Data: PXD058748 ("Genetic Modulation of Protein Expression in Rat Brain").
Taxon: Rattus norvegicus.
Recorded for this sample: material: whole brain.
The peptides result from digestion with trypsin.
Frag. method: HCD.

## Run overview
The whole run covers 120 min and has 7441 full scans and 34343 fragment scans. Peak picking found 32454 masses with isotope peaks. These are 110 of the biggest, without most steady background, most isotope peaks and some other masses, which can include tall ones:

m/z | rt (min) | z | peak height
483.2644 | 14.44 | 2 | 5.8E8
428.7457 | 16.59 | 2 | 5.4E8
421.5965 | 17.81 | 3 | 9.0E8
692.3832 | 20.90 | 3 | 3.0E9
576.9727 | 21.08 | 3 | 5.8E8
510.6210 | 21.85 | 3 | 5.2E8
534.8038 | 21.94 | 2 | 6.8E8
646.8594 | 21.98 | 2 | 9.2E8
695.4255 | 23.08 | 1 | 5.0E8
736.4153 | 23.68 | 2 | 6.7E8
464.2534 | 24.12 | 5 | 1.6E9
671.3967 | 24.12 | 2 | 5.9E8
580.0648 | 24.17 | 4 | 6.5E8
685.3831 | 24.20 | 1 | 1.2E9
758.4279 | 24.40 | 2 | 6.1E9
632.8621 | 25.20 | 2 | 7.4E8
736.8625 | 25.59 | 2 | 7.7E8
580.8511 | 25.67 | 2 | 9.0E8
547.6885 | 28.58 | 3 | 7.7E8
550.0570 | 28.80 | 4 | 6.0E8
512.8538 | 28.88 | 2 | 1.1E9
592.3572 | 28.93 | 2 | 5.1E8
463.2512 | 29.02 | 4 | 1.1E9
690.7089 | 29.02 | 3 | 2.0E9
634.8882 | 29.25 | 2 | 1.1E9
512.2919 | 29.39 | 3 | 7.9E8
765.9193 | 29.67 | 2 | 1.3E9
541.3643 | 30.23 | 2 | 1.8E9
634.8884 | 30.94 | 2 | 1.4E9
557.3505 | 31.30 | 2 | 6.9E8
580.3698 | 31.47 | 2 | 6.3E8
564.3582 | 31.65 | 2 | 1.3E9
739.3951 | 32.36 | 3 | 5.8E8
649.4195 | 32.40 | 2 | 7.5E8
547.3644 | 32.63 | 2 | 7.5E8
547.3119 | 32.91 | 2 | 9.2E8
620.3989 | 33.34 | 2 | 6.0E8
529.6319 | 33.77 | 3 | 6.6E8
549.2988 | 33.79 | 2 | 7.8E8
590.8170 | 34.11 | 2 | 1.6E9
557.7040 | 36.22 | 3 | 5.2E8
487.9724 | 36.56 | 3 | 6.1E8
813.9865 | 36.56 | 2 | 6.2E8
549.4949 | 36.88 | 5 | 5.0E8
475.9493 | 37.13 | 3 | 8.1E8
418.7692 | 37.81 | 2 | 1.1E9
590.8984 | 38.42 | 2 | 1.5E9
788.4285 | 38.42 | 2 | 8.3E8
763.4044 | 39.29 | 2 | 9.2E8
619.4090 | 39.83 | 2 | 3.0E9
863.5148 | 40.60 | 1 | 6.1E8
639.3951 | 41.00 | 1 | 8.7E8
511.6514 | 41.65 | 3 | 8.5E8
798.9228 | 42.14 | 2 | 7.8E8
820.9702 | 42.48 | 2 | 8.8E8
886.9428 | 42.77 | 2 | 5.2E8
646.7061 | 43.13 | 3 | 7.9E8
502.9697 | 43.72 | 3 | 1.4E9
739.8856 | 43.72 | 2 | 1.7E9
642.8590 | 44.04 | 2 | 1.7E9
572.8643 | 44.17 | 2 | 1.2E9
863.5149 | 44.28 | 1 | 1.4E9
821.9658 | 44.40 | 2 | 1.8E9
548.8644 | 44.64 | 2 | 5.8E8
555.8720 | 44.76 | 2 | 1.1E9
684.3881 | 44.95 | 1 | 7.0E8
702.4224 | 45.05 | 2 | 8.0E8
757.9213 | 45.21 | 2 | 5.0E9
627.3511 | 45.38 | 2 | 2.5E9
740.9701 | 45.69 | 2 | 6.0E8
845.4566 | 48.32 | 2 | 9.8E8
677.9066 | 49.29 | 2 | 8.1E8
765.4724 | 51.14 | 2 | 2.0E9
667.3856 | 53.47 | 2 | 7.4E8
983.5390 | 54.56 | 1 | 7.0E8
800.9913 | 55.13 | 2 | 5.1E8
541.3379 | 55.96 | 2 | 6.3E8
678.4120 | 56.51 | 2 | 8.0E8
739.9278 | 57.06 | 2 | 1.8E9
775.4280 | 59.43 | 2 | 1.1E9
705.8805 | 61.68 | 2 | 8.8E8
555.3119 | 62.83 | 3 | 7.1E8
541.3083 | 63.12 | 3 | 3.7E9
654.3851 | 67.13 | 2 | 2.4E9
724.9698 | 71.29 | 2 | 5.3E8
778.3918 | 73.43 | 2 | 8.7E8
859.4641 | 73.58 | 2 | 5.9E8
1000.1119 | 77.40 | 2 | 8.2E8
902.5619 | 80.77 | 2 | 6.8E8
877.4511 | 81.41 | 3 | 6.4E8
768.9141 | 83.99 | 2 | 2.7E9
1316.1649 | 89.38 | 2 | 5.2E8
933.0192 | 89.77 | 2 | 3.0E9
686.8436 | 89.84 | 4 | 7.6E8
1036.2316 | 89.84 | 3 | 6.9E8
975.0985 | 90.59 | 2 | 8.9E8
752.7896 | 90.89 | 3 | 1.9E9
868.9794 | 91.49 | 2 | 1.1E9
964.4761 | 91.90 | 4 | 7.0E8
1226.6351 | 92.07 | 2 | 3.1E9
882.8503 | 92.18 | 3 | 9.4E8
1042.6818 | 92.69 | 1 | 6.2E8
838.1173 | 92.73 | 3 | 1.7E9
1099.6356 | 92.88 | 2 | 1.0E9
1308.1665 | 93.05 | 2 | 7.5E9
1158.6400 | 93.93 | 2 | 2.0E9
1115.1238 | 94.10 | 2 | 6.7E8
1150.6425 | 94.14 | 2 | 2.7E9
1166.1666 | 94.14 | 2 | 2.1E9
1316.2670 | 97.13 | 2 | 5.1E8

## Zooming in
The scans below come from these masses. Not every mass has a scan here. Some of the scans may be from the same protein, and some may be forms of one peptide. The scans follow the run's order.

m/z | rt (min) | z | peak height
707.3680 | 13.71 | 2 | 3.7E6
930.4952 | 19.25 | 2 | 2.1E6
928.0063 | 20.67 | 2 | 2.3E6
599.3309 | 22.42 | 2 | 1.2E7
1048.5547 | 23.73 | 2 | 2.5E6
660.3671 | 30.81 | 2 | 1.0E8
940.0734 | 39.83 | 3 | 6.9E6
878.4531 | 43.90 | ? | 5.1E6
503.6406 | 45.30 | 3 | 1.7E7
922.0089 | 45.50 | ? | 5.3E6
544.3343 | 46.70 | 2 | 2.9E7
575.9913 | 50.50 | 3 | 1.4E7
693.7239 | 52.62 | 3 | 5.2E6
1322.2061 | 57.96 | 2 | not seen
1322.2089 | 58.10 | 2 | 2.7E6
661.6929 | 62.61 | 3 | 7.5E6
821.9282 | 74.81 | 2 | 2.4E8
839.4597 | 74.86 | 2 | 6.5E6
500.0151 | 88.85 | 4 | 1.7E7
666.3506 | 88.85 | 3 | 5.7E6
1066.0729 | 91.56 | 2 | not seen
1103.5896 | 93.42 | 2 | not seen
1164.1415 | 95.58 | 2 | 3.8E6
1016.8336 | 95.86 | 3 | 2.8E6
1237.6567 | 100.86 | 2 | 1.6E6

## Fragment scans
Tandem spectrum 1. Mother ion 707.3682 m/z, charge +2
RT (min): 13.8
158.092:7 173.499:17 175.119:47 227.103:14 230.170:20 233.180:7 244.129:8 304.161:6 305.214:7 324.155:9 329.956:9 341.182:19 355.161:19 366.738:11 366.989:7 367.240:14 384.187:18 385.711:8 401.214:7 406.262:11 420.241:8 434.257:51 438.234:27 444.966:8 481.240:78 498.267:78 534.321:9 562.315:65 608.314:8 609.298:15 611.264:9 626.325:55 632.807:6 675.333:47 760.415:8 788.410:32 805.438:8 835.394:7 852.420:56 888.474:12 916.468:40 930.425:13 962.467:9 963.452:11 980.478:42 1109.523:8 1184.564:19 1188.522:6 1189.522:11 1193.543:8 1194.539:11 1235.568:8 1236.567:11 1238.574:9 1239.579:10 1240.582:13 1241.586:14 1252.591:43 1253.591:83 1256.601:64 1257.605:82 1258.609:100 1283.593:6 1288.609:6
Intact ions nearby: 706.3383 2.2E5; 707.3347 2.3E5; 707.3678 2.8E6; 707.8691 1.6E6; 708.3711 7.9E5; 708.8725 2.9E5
Fragment matches: y1 (175.119); y2 (304.161); y3 (401.214); y4 (498.267); y5 (626.325); y7 (852.420); y8 (980.478); b1 (434.257); b2 (562.315); b4 (788.410); b5 (916.468); y1-NH3 (158.092); y3-NH3 (384.187); y4-NH3 (481.240); y5-H2O (608.314); y5-NH3 (609.298); y7-NH3 (835.394); y8-H2O (962.467); y8-NH3 (963.452); a1 (406.262); a2 (534.321); a4 (760.415); a5 (888.474); int. PE (227.103); int. PPE (324.155); int. QPE (355.161); cleaved tag (305.214)
Ranked matches:
  (tmtpro)-EQPEQPPER | confident
Protein: Opioid growth factor receptor-like protein 1 (Ogfrl1, Q4KLH3)

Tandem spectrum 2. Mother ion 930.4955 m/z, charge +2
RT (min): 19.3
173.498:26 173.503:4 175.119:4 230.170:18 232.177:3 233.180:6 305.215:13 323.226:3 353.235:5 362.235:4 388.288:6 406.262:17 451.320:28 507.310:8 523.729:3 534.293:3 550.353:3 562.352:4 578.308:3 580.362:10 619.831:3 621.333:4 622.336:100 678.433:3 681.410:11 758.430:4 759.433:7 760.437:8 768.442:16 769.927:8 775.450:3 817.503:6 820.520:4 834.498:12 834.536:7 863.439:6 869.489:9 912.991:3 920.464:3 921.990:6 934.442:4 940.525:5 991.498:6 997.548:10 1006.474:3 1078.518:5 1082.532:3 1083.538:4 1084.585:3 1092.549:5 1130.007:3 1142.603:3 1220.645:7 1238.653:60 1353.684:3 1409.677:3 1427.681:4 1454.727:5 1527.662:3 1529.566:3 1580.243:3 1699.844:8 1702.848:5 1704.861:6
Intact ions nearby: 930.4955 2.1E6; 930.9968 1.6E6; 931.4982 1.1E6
Fragment matches: y1 (451.320); y2 (580.362); y3 (681.410); y4 (768.442); y5 (869.489); y6 (940.525); y7 (997.548); y8 (1084.585); y10 (1238.653); y10++ (619.831); y11 (1353.684); y12 (1454.727); b1 (406.262); b2 (507.310); b3 (622.336); b6 (863.439); b7 (920.464); b8 (991.498); b9 (1092.549); b12 (1409.677); y2-H2O (562.352); y10-H2O (1220.645); precursor-NH3++ (921.990); cleaved tag (305.215)
Ranked matches:
  (tmtpro)-TTDPGSGATSTEK(tmtpro) | confident
Protein: Similar to RIKEN cDNA 2010011I20 (Predicted), isoform CRA_a (Fam210b, F7FD17)

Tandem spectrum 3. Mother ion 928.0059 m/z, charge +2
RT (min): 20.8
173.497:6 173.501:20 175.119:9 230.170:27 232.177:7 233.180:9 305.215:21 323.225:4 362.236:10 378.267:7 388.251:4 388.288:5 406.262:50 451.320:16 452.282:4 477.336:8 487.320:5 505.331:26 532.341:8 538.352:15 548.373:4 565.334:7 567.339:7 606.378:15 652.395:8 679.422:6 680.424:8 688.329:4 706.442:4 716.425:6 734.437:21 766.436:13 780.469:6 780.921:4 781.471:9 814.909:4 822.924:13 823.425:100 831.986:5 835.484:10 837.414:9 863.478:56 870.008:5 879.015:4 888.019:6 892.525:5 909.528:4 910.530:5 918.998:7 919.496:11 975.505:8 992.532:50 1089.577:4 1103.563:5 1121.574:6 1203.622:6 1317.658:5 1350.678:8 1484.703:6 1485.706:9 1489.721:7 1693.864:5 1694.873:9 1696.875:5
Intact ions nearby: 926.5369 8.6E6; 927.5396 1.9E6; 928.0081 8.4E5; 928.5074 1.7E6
Fragment matches: y1 (451.320); y2 (538.352); y3 (652.395); y4 (766.436); y6 (992.532); y7 (1121.574); y9 (1350.678); b1 (406.262); b2 (505.331); b3 (606.378); b4 (734.437); b5 (863.478); b7 (1089.577); b8 (1203.622); b9 (1317.658); y6-NH3 (975.505); y7-H2O (1103.563); b2-H2O (487.320); b4-H2O (716.425); a1 (378.267); a2 (477.336); a4 (706.442); a5 (835.484); precursor-H2O++ (918.998); precursor-NH3++ (919.496); cleaved tag (305.215)
Ranked matches:
  (tmtpro)-TVTQEPENNSK(tmtpro) | confident
Protein: ATP-binding cassette sub-family D member 2 (Abcd2, Q9QY44)

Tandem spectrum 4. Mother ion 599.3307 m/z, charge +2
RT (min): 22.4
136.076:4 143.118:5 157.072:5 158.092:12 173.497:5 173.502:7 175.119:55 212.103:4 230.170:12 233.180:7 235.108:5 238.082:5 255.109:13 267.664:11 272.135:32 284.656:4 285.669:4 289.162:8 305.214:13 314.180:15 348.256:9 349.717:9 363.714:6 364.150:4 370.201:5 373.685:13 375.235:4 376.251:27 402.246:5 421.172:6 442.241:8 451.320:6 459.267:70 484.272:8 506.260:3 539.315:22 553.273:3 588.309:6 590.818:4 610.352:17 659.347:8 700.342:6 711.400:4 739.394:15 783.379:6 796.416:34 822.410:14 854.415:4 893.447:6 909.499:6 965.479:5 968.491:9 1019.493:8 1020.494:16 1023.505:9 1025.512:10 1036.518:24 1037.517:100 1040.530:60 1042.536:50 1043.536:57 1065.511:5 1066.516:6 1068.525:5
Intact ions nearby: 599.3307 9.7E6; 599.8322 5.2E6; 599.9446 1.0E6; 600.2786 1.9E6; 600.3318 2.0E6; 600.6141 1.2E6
Fragment matches: y1 (175.119); y2 (289.162); y3 (402.246); y4 (459.267); y5 (588.309); y6 (659.347); y7 (822.410); b1 (376.251); b2 (539.315); b3 (610.352); b4 (739.394); b5 (796.416); b6 (909.499); y1-NH3 (158.092); y2-NH3 (272.135); y4-NH3 (442.241); a1 (348.256); a4 (711.400); precursor-NH3++ (590.818); int. YAE (364.150); int. YAEG (421.172); imm. Y (136.076); cleaved tag (305.214)
Ranked matches:
  (tmtpro)-AYAEGINR | confident
Protein: Citrate synthase, mitochondrial (Cs, Q8VHF5)

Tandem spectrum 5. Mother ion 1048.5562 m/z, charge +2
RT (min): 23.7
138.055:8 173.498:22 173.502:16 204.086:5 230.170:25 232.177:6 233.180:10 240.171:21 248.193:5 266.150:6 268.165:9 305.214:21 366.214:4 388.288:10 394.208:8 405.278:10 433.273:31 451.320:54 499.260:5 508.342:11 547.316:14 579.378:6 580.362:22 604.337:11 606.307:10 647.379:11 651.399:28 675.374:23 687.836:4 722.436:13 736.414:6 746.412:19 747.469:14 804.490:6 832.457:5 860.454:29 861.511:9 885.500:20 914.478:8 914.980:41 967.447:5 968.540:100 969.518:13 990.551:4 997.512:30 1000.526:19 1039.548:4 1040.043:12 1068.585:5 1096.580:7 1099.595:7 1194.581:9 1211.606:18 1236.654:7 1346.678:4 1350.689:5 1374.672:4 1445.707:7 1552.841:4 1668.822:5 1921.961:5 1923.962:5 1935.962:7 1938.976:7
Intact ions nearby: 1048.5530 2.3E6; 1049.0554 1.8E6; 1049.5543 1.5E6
Fragment matches: y1 (451.320); y2 (580.362); y3 (651.399); y4 (722.436); y5 (885.500); y6 (1000.526); y7 (1099.595); y8 (1236.654); y9 (1350.689); b1 (433.273); b2 (547.316); b3 (604.337); b4 (675.374); b5 (746.412); b6 (860.454); b7 (997.512); b7++ (499.260); b8 (1096.580); b9 (1211.606); b9++ (606.307); b10 (1374.672); b10++ (687.836); b11 (1445.707); b9-NH3 (1194.581); a1 (405.278); a4 (647.379); a6 (832.457); a7 (969.518); a8 (1068.585); a10 (1346.678); precursor-H2O++ (1039.548); precursor-NH3++ (1040.043); cleaved tag (305.214)
Ranked matches:
  (tmtpro)-QNGAANHVDYAAEK(tmtpro) | confident
Protein: Sodium/potassium/calcium exchanger 2 (Slc24a2, O54701)

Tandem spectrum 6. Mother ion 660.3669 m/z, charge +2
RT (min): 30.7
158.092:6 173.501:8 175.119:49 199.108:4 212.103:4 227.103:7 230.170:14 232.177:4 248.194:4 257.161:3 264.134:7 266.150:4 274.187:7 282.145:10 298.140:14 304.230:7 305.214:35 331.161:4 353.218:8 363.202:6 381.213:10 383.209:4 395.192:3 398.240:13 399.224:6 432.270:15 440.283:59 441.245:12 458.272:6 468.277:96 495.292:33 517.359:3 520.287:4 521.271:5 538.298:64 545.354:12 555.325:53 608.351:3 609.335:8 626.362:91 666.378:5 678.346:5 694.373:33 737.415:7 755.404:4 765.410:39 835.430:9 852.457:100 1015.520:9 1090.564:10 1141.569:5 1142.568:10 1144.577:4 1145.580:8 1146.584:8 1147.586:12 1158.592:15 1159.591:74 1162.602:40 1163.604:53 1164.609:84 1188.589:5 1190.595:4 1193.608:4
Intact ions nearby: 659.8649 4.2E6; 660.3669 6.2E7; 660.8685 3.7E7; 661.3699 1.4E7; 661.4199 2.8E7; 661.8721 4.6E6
Fragment matches: y1 (175.119); y2 (274.187); y4 (458.272); y5 (555.325); y6 (626.362); y7 (755.404); y8 (852.457); b1 (468.277); b3 (694.373); b4 (765.410); y1-NH3 (158.092); y2-NH3 (257.161); y4-NH3 (441.245); y5-NH3 (538.298); y6-H2O (608.351); y6-NH3 (609.335); y8-NH3 (835.430); a1 (440.283); a3 (666.378); a4 (737.415); int. PE-CO (199.108); int. PE (227.103); int. PPS-H2O (264.134); int. APP (266.150); int. PPS (282.145); int. PEA (298.140); int. PPSV (381.213); int. PEAP (395.192); cleaved tag (305.214)
Ranked matches:
  (tmtpro)-YPEAPPSVR | confident
Protein: Ubiquitin conjugating enzyme E2 V1 (Ube2v1l1, A0ABK0LZ33)

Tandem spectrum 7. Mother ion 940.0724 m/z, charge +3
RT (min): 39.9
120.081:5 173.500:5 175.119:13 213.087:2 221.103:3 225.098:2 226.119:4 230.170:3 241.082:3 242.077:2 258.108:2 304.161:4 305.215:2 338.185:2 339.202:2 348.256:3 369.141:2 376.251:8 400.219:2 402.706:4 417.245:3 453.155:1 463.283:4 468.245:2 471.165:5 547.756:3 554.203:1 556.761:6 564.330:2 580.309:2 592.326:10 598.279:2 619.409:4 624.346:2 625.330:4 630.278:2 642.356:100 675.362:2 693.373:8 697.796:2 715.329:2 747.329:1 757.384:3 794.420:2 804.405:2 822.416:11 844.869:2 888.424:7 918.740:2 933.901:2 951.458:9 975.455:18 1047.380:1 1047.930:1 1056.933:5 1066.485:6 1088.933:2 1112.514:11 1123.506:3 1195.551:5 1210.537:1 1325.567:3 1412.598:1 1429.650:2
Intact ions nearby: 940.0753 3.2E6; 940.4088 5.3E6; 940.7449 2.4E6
Fragment matches: y1 (175.119); y2 (304.161); y3 (417.245); y5 (642.356); y6 (757.384); y7 (888.424); y8 (975.455); y9 (1112.514); y9++ (556.761); y10++ (630.278); y12++ (747.329); b1 (376.251); b2 (463.283); b3 (592.326); b4 (693.373); b5 (822.416); b6 (951.458); y3-NH3 (400.219); y5-H2O (624.346); y5-NH3 (625.330); y9-H2O++ (547.756); y10-CH4SO (1195.551); y10-CH4SO++ (598.279); y12-CH4SO (1429.650); y12-CH4SO++ (715.329); b4-H2O (675.362); b5-H2O (804.405); a1 (348.256); a3 (564.330); a5 (794.420); int. DP (213.087); int. HS (225.098); int. PQ (226.119); int. PQL (339.202); int. PQLE (468.245); int. HSMD (471.165); imm. F (120.081); cleaved tag (305.215)
Ranked matches:
  (tmtpro)-ASETEENGSDSFM(ox)HSMDPQLER with an M+1 precursor | fairly confident
Protein: Dynamin-1 (Dnm1, P21575)

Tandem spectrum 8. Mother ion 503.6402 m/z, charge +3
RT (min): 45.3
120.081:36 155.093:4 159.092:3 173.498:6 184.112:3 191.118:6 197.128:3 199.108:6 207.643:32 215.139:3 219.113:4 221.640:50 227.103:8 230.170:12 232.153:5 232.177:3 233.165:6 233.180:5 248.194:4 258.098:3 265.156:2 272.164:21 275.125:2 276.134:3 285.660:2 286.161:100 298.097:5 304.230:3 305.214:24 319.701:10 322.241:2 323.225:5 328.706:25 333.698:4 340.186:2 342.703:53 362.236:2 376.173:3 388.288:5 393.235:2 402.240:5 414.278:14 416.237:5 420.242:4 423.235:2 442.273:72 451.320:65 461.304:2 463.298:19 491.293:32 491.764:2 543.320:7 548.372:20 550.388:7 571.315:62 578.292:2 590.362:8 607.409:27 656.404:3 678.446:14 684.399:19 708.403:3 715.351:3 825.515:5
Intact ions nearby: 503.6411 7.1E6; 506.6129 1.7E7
Fragment matches: y1 (451.320); y2 (550.388); y3 (607.409); y4 (678.446); y5 (825.515); b1 (442.273); b1++ (221.640); b2 (571.315); b2++ (286.161); b3 (684.399); b3++ (342.703); b4++ (416.237); b3-H2O++ (333.698); a1 (414.278); a2 (543.320); a3 (656.404); int. FA-CO (191.118); int. FA (219.113); int. FAG (276.134); imm. F (120.081); cleaved tag (305.214)
Ranked matches:
  (tmtpro)-HELFAGVK(tmtpro) | confident
Protein: Phenylalanine--tRNA ligase, mitochondrial (Fars2, Q6AYQ3)

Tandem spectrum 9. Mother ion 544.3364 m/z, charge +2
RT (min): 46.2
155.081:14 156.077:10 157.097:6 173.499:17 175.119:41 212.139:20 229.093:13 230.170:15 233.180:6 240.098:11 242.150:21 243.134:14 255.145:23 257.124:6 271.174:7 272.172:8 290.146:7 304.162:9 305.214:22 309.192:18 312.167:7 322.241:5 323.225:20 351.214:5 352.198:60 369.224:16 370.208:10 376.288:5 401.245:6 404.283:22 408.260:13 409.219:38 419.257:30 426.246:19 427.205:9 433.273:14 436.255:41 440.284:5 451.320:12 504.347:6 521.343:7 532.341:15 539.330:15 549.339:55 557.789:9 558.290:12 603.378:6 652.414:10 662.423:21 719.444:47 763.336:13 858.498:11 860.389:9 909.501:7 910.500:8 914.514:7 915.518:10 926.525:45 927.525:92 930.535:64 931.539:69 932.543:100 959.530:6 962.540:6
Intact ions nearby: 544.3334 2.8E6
Fragment matches: y1 (175.119); y2 (272.172); y3 (369.224); y4 (426.246); y5 (539.330); y6 (652.414); b1 (436.255); b2 (549.339); b3 (662.423); b4 (719.444); y2-NH3 (255.145); y3-H2O (351.214); y3-NH3 (352.198); y4-NH3 (409.219); a1 (408.260); a2 (521.343); cleaved tag (305.214)
Ranked matches:
  (tmtpro)-MIIGPPR | fairly confident
  (tmtpro)-MLLGPPR | doubtful
Protein: Ubiquitin conjugating enzyme E2 V1 (Ube2v1l1, A0ABK0LZ33)

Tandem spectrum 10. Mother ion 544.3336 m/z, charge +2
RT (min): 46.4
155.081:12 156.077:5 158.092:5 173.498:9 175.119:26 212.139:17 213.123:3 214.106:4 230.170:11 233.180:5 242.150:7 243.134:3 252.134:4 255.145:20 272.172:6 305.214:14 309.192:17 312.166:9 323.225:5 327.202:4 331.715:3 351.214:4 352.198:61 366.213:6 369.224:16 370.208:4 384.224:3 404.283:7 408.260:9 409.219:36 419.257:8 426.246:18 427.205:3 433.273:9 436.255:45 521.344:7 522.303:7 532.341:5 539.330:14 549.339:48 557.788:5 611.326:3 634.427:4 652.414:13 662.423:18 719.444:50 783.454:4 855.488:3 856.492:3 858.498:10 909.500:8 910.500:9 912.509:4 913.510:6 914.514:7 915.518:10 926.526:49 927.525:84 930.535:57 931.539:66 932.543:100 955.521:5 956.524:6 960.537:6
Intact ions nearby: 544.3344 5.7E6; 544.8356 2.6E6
Same precursor as scan 9 and at about the same time. The peaks in common include that scan's b3, b4, y1, y2, y3, y4, y5 and y6.
Fragment matches: y1 (175.119); y2 (272.172); y3 (369.224); y4 (426.246); y5 (539.330); y6 (652.414); b1 (436.255); b2 (549.339); b3 (662.423); b4 (719.444); y1-NH3 (158.092); y2-NH3 (255.145); y3-H2O (351.214); y3-NH3 (352.198); y4-NH3 (409.219); y5-NH3 (522.303); a1 (408.260); a2 (521.344); a3 (634.427); int. GPP (252.134); cleaved tag (305.214)
Ranked matches:
  (tmtpro)-MIIGPPR | fairly confident
  (tmtpro)-MLLGPPR | doubtful
Protein: Ubiquitin conjugating enzyme E2 V1 (Ube2v1l1, A0ABK0LZ33)

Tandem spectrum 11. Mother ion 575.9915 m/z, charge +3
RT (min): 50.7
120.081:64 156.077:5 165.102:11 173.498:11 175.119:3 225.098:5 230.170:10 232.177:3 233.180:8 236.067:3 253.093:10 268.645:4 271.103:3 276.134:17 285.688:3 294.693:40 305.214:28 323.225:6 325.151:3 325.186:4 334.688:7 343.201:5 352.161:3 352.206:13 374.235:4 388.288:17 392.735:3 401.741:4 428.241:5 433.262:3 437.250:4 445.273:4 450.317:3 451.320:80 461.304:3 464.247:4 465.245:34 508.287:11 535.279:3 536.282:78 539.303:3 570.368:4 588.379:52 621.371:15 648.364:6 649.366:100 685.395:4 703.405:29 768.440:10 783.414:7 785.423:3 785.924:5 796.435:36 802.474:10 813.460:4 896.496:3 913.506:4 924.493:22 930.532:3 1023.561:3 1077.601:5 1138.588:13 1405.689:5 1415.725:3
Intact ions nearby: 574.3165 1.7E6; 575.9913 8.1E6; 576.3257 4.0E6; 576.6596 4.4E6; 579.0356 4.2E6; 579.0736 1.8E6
Fragment matches: y1 (451.320); y2 (588.379); y2++ (294.693); y3 (703.405); y3++ (352.206); y4 (802.474); y4++ (401.741); y5 (930.532); y6 (1077.601); y6++ (539.303); b1 (465.245); b2 (536.282); b3 (649.366); b4 (796.435); b5 (924.493); b6 (1023.561); b7 (1138.588); y2-H2O (570.368); y3-H2O (685.395); y3-H2O++ (343.201); y4-H2O++ (392.735); y5-NH3 (913.506); a1 (437.250); a2 (508.287); a3 (621.371); a4 (768.440); a5 (896.496); int. DH-CO (225.098); int. DH (253.093); int. FQ (276.134); int. VDH (352.161); imm. F (120.081); cleaved tag (305.214)
Ranked matches:
  (tmtpro)-C(cam)ALFQVDHK(tmtpro) | confident
Protein: cAMP and cAMP-inhibited cGMP 3',5'-cyclic phosphodiesterase 10A (Pde10a, Q9QYJ6)

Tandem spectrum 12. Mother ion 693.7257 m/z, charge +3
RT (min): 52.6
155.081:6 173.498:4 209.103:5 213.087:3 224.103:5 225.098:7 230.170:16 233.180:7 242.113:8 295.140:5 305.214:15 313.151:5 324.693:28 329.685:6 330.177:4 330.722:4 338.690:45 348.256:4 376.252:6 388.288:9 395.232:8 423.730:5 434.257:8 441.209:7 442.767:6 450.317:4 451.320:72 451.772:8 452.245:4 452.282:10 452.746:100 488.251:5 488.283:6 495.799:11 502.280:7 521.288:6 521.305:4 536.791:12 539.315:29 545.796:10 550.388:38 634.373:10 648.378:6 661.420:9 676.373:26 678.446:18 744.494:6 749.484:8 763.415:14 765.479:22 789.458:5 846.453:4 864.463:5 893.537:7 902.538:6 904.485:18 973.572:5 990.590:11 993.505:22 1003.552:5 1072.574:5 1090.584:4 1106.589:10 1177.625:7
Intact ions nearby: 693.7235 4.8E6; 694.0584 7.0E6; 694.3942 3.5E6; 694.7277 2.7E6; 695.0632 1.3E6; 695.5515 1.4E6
Fragment matches: y1 (451.320); y2 (550.388); y3 (678.446); y4 (765.479); y5 (902.538); y5++ (451.772); y6 (973.572); b1 (434.257); b2 (521.288); b3 (634.373); b4 (763.415); b5 (864.463); b6 (993.505); b7 (1106.589); b8 (1177.625); y3-NH3 (661.420); y5-H2O++ (442.767); b5-H2O (846.453); cleaved tag (305.214)
Ranked matches:
  (tmtpro)-ESLETEIAHSQVK(tmtpro) | confident
Protein: Intraflagellar transport 74 homolog (Chlamydomonas) (Ift74, F7FIM8)

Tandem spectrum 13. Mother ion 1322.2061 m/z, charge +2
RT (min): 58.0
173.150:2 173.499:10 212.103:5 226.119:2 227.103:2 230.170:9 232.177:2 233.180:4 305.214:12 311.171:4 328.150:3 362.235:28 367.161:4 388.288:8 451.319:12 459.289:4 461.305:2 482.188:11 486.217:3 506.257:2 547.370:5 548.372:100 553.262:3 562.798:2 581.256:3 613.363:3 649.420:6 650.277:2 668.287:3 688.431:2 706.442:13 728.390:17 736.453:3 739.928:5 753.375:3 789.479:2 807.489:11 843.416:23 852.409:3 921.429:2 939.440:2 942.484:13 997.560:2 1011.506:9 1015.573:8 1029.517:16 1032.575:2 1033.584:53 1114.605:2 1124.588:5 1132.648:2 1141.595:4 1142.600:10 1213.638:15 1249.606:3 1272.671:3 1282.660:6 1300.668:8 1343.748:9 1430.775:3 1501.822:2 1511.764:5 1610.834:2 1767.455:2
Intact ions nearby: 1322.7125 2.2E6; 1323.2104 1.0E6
Fragment matches: y1 (451.319); y2 (548.372); y3 (649.420); y4 (706.442); y5 (807.489); y7 (1033.584); y8 (1132.648); y10 (1343.748); y11 (1430.775); y12 (1501.822); y20++ (1141.595); b1 (362.235); b2 (459.289); b4 (613.363); b5 (728.390); b6 (843.416); b7 (942.484); b8 (1029.517); b9 (1142.600); b10 (1213.638); b11 (1300.668); b13 (1511.764); b14 (1610.834); y4-H2O (688.431); y5-H2O (789.479); y7-H2O (1015.573); b8-H2O (1011.506); b9-H2O (1124.588); b11-H2O (1282.660); a9 (1114.605); a11 (1272.671); int. PN (212.103); int. PE (227.103); int. PNV (311.171); int. PET (328.150); int. PPGD (367.161); int. PPGDD (482.188); int. PETGT (486.217); int. PPGDDV (581.256); cleaved tag (305.214)
Ranked matches:
  (tmtpro)-GPPGDDVSIASPNVPETGTPK(tmtpro) | confident
Protein: HBS1-like protein (Hbs1l, Q6AXM7)

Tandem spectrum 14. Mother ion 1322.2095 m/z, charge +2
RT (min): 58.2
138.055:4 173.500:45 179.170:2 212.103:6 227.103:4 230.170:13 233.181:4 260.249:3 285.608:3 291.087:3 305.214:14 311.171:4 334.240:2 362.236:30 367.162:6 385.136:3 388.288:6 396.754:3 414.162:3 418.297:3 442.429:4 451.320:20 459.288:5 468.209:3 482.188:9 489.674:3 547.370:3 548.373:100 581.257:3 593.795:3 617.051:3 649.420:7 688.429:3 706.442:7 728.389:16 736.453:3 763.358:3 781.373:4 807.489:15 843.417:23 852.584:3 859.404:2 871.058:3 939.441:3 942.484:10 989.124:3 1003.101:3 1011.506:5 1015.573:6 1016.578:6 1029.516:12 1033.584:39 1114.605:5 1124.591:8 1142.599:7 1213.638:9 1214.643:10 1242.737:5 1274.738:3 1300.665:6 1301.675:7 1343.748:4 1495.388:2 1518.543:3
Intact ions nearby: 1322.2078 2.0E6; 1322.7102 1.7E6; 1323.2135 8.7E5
The same precursor as scan 13 and at about the same time. The peaks in common include that scan's b11, y1, y2, y3, y4, y5, y7 and y10.
Fragment matches: y1 (451.320); y2 (548.373); y3 (649.420); y4 (706.442); y5 (807.489); y7 (1033.584); y10 (1343.748); b1 (362.236); b2 (459.288); b5 (728.389); b6 (843.417); b7 (942.484); b8 (1029.516); b9 (1142.599); b10 (1213.638); b11 (1300.665); y4-H2O (688.429); y7-H2O (1015.573); b8-H2O (1011.506); b9-H2O (1124.591); a1 (334.240); a9 (1114.605); int. PN (212.103); int. PE (227.103); int. PNV (311.171); int. PPGD (367.162); int. PGDD (385.136); int. PPGDD (482.188); int. PPGDDV (581.257); cleaved tag (305.214); y7-H2O iso1 (1016.578); b10 iso1 (1214.643); b11 iso1 (1301.675)
Ranked matches:
  (tmtpro)-GPPGDDVSIASPNVPETGTPK(tmtpro) | confident
Protein: HBS1-like protein (Hbs1l, Q6AXM7)

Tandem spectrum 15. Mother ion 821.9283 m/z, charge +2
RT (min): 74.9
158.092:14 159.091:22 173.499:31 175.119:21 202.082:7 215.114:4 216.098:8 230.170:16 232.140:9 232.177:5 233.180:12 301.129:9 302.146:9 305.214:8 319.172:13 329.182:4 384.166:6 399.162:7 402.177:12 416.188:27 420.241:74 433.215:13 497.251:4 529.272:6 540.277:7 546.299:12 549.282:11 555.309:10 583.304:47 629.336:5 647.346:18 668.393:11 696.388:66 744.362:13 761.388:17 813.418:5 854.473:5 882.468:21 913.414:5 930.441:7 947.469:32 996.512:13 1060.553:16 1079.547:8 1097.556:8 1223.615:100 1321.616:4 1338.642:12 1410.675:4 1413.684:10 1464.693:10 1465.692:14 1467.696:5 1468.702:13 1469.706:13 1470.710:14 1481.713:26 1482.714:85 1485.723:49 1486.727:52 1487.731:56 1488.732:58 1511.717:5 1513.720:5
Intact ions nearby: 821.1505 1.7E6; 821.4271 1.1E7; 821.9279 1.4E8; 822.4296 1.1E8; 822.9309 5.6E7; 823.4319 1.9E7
Fragment matches: y1 (175.119); y2 (232.140); y3 (319.172); y4 (433.215); y5 (546.299); y6 (647.346); y7 (761.388); y8 (947.469); y9 (1060.553); y10 (1223.615); b1 (420.241); b2 (583.304); b3 (696.388); b4 (882.468); b5 (996.512); b6 (1097.556); y1-NH3 (158.092); y2-NH3 (215.114); y3-NH3 (302.146); y4-NH3 (416.188); y5-NH3 (529.272); y6-H2O (629.336); y7-NH3 (744.362); y8-NH3 (930.441); b6-H2O (1079.547); a2 (555.309); a3 (668.393); a4 (854.473); precursor-NH3++ (813.418); int. NS (202.082); int. NT (216.098); int. WN (301.129); int. NTL (329.182); int. WNT-H2O (384.166); int. WNT (402.177); imm. W (159.091); cleaved tag (305.214)
Ranked matches:
  (tmtpro)-DYIWNTLNSGR | confident
Protein: Citrate synthase, mitochondrial (Cs, Q8VHF5)

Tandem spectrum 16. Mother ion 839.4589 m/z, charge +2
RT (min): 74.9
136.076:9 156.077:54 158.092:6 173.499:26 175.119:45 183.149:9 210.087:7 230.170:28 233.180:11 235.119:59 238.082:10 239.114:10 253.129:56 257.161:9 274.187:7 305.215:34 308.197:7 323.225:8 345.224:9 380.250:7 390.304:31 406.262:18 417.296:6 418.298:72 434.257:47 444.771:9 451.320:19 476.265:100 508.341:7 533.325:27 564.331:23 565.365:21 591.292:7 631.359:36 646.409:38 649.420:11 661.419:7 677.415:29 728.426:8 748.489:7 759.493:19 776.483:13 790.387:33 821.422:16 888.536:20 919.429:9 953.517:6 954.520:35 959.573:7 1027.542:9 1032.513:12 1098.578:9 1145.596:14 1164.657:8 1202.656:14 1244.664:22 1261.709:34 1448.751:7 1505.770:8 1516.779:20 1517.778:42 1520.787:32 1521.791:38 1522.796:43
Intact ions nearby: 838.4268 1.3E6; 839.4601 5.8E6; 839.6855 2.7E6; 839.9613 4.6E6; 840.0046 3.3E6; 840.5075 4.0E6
Fragment matches: y1 (175.119); y2 (274.187); y3 (345.224); y4 (476.265); y5 (591.292); y7 (790.387); y8 (919.429); y9 (1032.513); y10 (1145.596); y11 (1244.664); b1 (434.257); b2 (533.325); b3 (646.409); b4 (759.493); b5 (888.536); b6 (959.573); b8 (1202.656); y1-NH3 (158.092); y2-NH3 (257.161); a1 (406.262); cleaved tag (305.215)
Ranked matches:
  (tmtpro)-EVLLEAQDMAVR | confident
Protein: Large ribosomal subunit protein uL22m (Mrpl22, P0C2C0)

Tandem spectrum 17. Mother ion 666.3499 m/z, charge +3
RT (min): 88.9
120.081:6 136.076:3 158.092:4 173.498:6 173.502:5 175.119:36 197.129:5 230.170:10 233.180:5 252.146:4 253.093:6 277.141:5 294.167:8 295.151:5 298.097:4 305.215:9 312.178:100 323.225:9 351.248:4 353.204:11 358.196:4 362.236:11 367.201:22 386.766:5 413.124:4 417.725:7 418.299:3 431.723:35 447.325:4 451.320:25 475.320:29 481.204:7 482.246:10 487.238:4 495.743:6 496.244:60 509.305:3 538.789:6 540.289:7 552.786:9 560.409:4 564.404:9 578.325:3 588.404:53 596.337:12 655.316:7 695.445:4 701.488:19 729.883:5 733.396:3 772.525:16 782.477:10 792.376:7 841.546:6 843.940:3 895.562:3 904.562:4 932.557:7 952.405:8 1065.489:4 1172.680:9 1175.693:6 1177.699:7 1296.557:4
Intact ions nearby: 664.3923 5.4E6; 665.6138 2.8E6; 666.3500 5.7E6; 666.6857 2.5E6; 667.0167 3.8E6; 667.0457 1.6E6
Fragment matches: y1 (175.119); y2 (312.178); y4 (540.289); y5 (655.316); y6 (792.376); y7 (952.405); y8 (1065.489); y10 (1296.557); b1 (362.236); b2 (475.320); b3 (588.404); b4 (701.488); b5 (772.525); b6 (932.557); y1-NH3 (158.092); y2-H2O (294.167); y2-NH3 (295.151); a2 (447.325); a3 (560.409); a6 (904.562); int. HD (253.093); int. C(cam)H (298.097); int. C(cam)HD (413.124); int. HDLD (481.204); cleaved tag (305.215)
Ranked matches:
  (tmtpro)-GLLIAC(cam)LC(cam)HDLDHR | confident
Protein: cAMP and cAMP-inhibited cGMP 3',5'-cyclic phosphodiesterase 10A (Pde10a, Q9QYJ6)

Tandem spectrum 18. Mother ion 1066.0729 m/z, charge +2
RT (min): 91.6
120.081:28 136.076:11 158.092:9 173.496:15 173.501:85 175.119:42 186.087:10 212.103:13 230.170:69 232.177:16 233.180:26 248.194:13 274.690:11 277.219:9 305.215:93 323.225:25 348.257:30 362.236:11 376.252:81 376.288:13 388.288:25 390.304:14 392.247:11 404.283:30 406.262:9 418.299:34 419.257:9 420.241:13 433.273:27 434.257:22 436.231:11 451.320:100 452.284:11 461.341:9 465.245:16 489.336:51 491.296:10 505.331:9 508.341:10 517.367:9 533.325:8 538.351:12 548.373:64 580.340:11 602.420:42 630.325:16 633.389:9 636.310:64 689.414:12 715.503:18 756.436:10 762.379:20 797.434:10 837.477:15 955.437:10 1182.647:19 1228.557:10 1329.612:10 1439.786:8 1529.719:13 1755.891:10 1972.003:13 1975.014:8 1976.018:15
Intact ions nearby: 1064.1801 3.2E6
Fragment matches: y1 (175.119); y3 (436.231); y5 (636.310); y11 (1228.557); y12 (1329.612); y14 (1529.719); y16 (1755.891); b1 (376.252); b2 (489.336); b3 (602.420); b4 (715.503); y1-NH3 (158.092); a1 (348.257); a2 (461.341); imm. F (120.081); imm. Y (136.076); cleaved tag (305.215)
Ranked matches:
  (tmtpro)-ALLISTGYSLGDAEFNR | confident
Protein: Actinin alpha 4 (Actn4, A0ABK0LPR4)

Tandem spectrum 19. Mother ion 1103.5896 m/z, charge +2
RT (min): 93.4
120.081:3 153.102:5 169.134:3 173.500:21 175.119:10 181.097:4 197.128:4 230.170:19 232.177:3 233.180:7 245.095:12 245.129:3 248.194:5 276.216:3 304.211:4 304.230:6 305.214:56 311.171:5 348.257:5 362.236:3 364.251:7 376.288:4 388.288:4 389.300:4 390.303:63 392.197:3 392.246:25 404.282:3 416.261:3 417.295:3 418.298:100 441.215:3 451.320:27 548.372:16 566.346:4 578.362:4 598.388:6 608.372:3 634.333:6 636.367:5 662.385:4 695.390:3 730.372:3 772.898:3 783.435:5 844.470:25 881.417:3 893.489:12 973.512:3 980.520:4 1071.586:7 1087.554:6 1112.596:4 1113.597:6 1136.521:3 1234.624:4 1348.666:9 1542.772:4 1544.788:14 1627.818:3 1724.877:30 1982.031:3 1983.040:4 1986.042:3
Fragment matches: y1 (175.119); y3 (416.261); y5 (634.333); y7 (844.470); y8 (973.512); y9 (1087.554); y10 (1234.624); y11 (1348.666); y13 (1544.788); y13++ (772.898); b1 (418.298); b3 (662.385); y14-CH4SO (1627.818); y15-CH4SO (1724.877); b3-CH4SO (598.388); a1 (390.303); precursor-CH4SO++ (1071.586); int. PVN (311.171); int. PM(ox)PV (441.215); imm. F (120.081); cleaved tag (305.214)
Ranked matches:
  (tmtpro)-IPM(ox)PVNFNEPLSMLQR | confident
Protein: Oxysterol-binding protein (Osbp2, D3ZHG4)

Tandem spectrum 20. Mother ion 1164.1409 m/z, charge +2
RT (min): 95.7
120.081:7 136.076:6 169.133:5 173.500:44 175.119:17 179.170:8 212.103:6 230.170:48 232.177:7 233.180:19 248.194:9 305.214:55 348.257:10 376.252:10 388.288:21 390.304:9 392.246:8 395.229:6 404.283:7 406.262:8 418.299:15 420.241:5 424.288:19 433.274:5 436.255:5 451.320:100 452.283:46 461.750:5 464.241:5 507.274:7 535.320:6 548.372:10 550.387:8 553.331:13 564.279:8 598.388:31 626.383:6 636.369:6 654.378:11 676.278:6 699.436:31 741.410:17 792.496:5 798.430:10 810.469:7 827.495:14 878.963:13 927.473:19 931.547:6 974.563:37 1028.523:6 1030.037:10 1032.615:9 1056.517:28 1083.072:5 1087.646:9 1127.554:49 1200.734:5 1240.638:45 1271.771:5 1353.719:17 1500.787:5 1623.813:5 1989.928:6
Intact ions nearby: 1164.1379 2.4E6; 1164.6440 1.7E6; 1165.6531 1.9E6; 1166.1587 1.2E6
Fragment matches: y1 (451.320); y2 (598.388); y3 (699.436); y4 (827.495); y5 (974.563); y6 (1087.646); y7 (1200.734); y8 (1271.771); b1 (452.283); b2 (553.331); b3 (654.378); b4 (741.410); b5 (798.430); b6 (927.473); b7 (1056.517); b8 (1127.554); b9 (1240.638); b10 (1353.719); b11 (1500.787); y4-NH3 (810.469); b2-H2O (535.320); b3-H2O (636.369); a1 (424.288); a3 (626.383); a7 (1028.523); imm. F (120.081); cleaved tag (305.214)
Ranked matches:
  (tmtpro)-FTTSGEEALIFQTFK(tmtpro) | confident
Protein: Vacuolar protein sorting 13 homolog D (Vps13d, A0A8I6GHP9)

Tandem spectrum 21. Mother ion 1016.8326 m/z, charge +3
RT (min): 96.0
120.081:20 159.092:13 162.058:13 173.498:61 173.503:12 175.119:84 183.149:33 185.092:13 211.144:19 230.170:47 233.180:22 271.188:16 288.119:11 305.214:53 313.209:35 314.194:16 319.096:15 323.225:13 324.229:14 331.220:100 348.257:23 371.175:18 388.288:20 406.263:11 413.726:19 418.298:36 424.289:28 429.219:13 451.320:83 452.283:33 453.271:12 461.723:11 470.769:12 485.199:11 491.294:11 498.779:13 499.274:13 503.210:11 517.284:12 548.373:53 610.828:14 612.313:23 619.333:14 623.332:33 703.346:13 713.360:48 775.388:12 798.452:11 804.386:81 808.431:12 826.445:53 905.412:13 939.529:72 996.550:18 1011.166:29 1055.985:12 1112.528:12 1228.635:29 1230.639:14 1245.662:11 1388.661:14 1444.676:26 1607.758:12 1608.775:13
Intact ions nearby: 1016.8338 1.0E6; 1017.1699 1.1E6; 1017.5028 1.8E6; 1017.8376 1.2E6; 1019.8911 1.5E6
Fragment matches: y1 (175.119); y2 (331.220); y4 (517.284); y7++ (461.723); y10 (1245.662); y10++ (623.332); y11++ (703.346); y13 (1607.758); y13++ (804.386); b1 (452.283); b2 (612.313); b3 (713.360); b4 (826.445); b5 (939.529); b6 (996.550); y2-H2O (313.209); y2-NH3 (314.194); y3-NH3 (429.219); y4-H2O (499.274); y6-H2O (775.388); y7-NH3 (905.412); y10-NH3 (1228.635); y11-NH3 (1388.661); b4-H2O (808.431); a1 (424.289); a4 (798.452); precursor-NH3+++ (1011.166); int. PI-CO (183.149); int. PI (211.144); int. TAD (288.119); int. PIL (324.229); int. C(cam)PI (371.175); int. PILE (453.271); imm. F (120.081); cleaved tag (305.214); y13 iso1 (1608.775)
Ranked matches:
  (tmtpro)-FC(cam)TLLGGTTADAMC(cam)PILEFEADRR | confident
Protein: ATPase H+ transporting V0 subunit D1 (Atp6v0d1, F7FFW7)

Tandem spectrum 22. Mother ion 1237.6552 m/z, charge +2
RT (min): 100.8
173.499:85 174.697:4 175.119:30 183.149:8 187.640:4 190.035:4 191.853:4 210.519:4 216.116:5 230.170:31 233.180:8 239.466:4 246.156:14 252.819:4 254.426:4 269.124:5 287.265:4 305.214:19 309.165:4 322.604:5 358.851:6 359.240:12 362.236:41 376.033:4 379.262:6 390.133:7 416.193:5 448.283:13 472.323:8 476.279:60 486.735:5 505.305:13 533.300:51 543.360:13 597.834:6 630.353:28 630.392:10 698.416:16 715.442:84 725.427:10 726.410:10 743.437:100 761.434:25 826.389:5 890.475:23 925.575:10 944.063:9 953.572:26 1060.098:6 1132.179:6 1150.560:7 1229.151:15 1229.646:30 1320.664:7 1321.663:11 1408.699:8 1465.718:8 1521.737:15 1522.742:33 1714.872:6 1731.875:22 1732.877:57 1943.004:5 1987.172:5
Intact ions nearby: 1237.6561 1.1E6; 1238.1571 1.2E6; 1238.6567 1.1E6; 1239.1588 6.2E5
Fragment matches: y1 (175.119); y2 (246.156); y3 (359.240); y4 (472.323); y5 (543.360); y6 (630.392); y7 (761.434); y8 (890.475); y10 (1150.560); y12 (1320.664); y15 (1521.737); y17 (1731.875); b1 (362.236); b2 (476.279); b3 (533.300); b4 (630.353); b5 (743.437); b7 (953.572); b5-H2O (725.427); b5-NH3 (726.410); a2 (448.283); a3 (505.305); a5 (715.442); a7 (925.575); precursor-NH3++ (1229.151); int. NGP (269.124); int. MEE (390.133); cleaved tag (305.214); precursor-NH3++ iso1 (1229.646)
Ranked matches:
  (tmtpro)-GNGPLPLGGSGLMEEMSALLAR | confident
Protein: ENAH, actin regulator (Enah, A0A8I6GMP8)

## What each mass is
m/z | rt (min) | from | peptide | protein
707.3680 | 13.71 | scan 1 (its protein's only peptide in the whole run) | (tmtpro)-EQPEQPPER | Ogfrl1 (rests on one peptide)
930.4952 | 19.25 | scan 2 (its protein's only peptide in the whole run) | (tmtpro)-TTDPGSGATSTEK(tmtpro) | Fam210b (rests on one peptide)
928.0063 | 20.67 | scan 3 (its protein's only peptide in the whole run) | (tmtpro)-TVTQEPENNSK(tmtpro) | Abcd2 (rests on one peptide)
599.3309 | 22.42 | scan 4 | (tmtpro)-AYAEGINR | Cs
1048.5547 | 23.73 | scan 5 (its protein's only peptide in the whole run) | (tmtpro)-QNGAANHVDYAAEK(tmtpro) | Slc24a2 (rests on one peptide)
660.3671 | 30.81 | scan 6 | (tmtpro)-YPEAPPSVR | Ube2v1l1
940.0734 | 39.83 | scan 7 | (tmtpro)-ASETEENGSDSFM(ox)HSMDPQLER with an M+1 precursor | Dnm1
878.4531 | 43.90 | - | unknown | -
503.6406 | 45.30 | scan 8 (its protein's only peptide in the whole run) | (tmtpro)-HELFAGVK(tmtpro) | Fars2 (rests on one peptide)
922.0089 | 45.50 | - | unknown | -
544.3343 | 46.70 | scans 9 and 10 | (tmtpro)-MIIGPPR | Ube2v1l1
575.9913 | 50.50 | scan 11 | (tmtpro)-C(cam)ALFQVDHK(tmtpro) | Pde10a
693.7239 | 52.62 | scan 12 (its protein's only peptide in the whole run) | (tmtpro)-ESLETEIAHSQVK(tmtpro) | Ift74 (rests on one peptide)
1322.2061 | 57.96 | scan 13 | (tmtpro)-GPPGDDVSIASPNVPETGTPK(tmtpro) | Hbs1l
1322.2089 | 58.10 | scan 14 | (tmtpro)-GPPGDDVSIASPNVPETGTPK(tmtpro) | Hbs1l
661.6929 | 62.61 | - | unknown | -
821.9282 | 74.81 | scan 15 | (tmtpro)-DYIWNTLNSGR | Cs
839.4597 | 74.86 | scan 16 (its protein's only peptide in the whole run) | (tmtpro)-EVLLEAQDMAVR | Mrpl22 (rests on one peptide)
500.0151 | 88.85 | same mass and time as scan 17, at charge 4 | (tmtpro)-GLLIAC(cam)LC(cam)HDLDHR | Pde10a
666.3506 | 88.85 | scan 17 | (tmtpro)-GLLIAC(cam)LC(cam)HDLDHR | Pde10a
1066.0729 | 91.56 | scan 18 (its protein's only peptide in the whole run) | (tmtpro)-ALLISTGYSLGDAEFNR | Actn4 (rests on one peptide)
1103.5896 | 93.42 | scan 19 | (tmtpro)-IPM(ox)PVNFNEPLSMLQR | Osbp2
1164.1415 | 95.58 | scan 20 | (tmtpro)-FTTSGEEALIFQTFK(tmtpro) | Vps13d
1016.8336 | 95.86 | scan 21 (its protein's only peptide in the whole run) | (tmtpro)-FC(cam)TLLGGTTADAMC(cam)PILEFEADRR | Atp6v0d1 (rests on one peptide)
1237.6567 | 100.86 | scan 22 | (tmtpro)-GNGPLPLGGSGLMEEMSALLAR | Enah

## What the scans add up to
- Scans 4 and 15: 2 peptides of Citrate synthase, mitochondrial (Cs, Q8VHF5). These scans cover residues 184-191 and 330-340 of its 466 residues.
- Scans 6, 9 and 10: 2 peptides of Ubiquitin conjugating enzyme E2 V1 (Ube2v1l1, A0ABK0LZ33). These scans cover residues 275-281 and 299-307 of its 371 residues.
- Scans 11 and 17: 2 peptides of cAMP and cAMP-inhibited cGMP 3',5'-cyclic phosphodiesterase 10A (Pde10a, Q9QYJ6). These scans cover residues 297-305 and 555-568 of its 794 residues.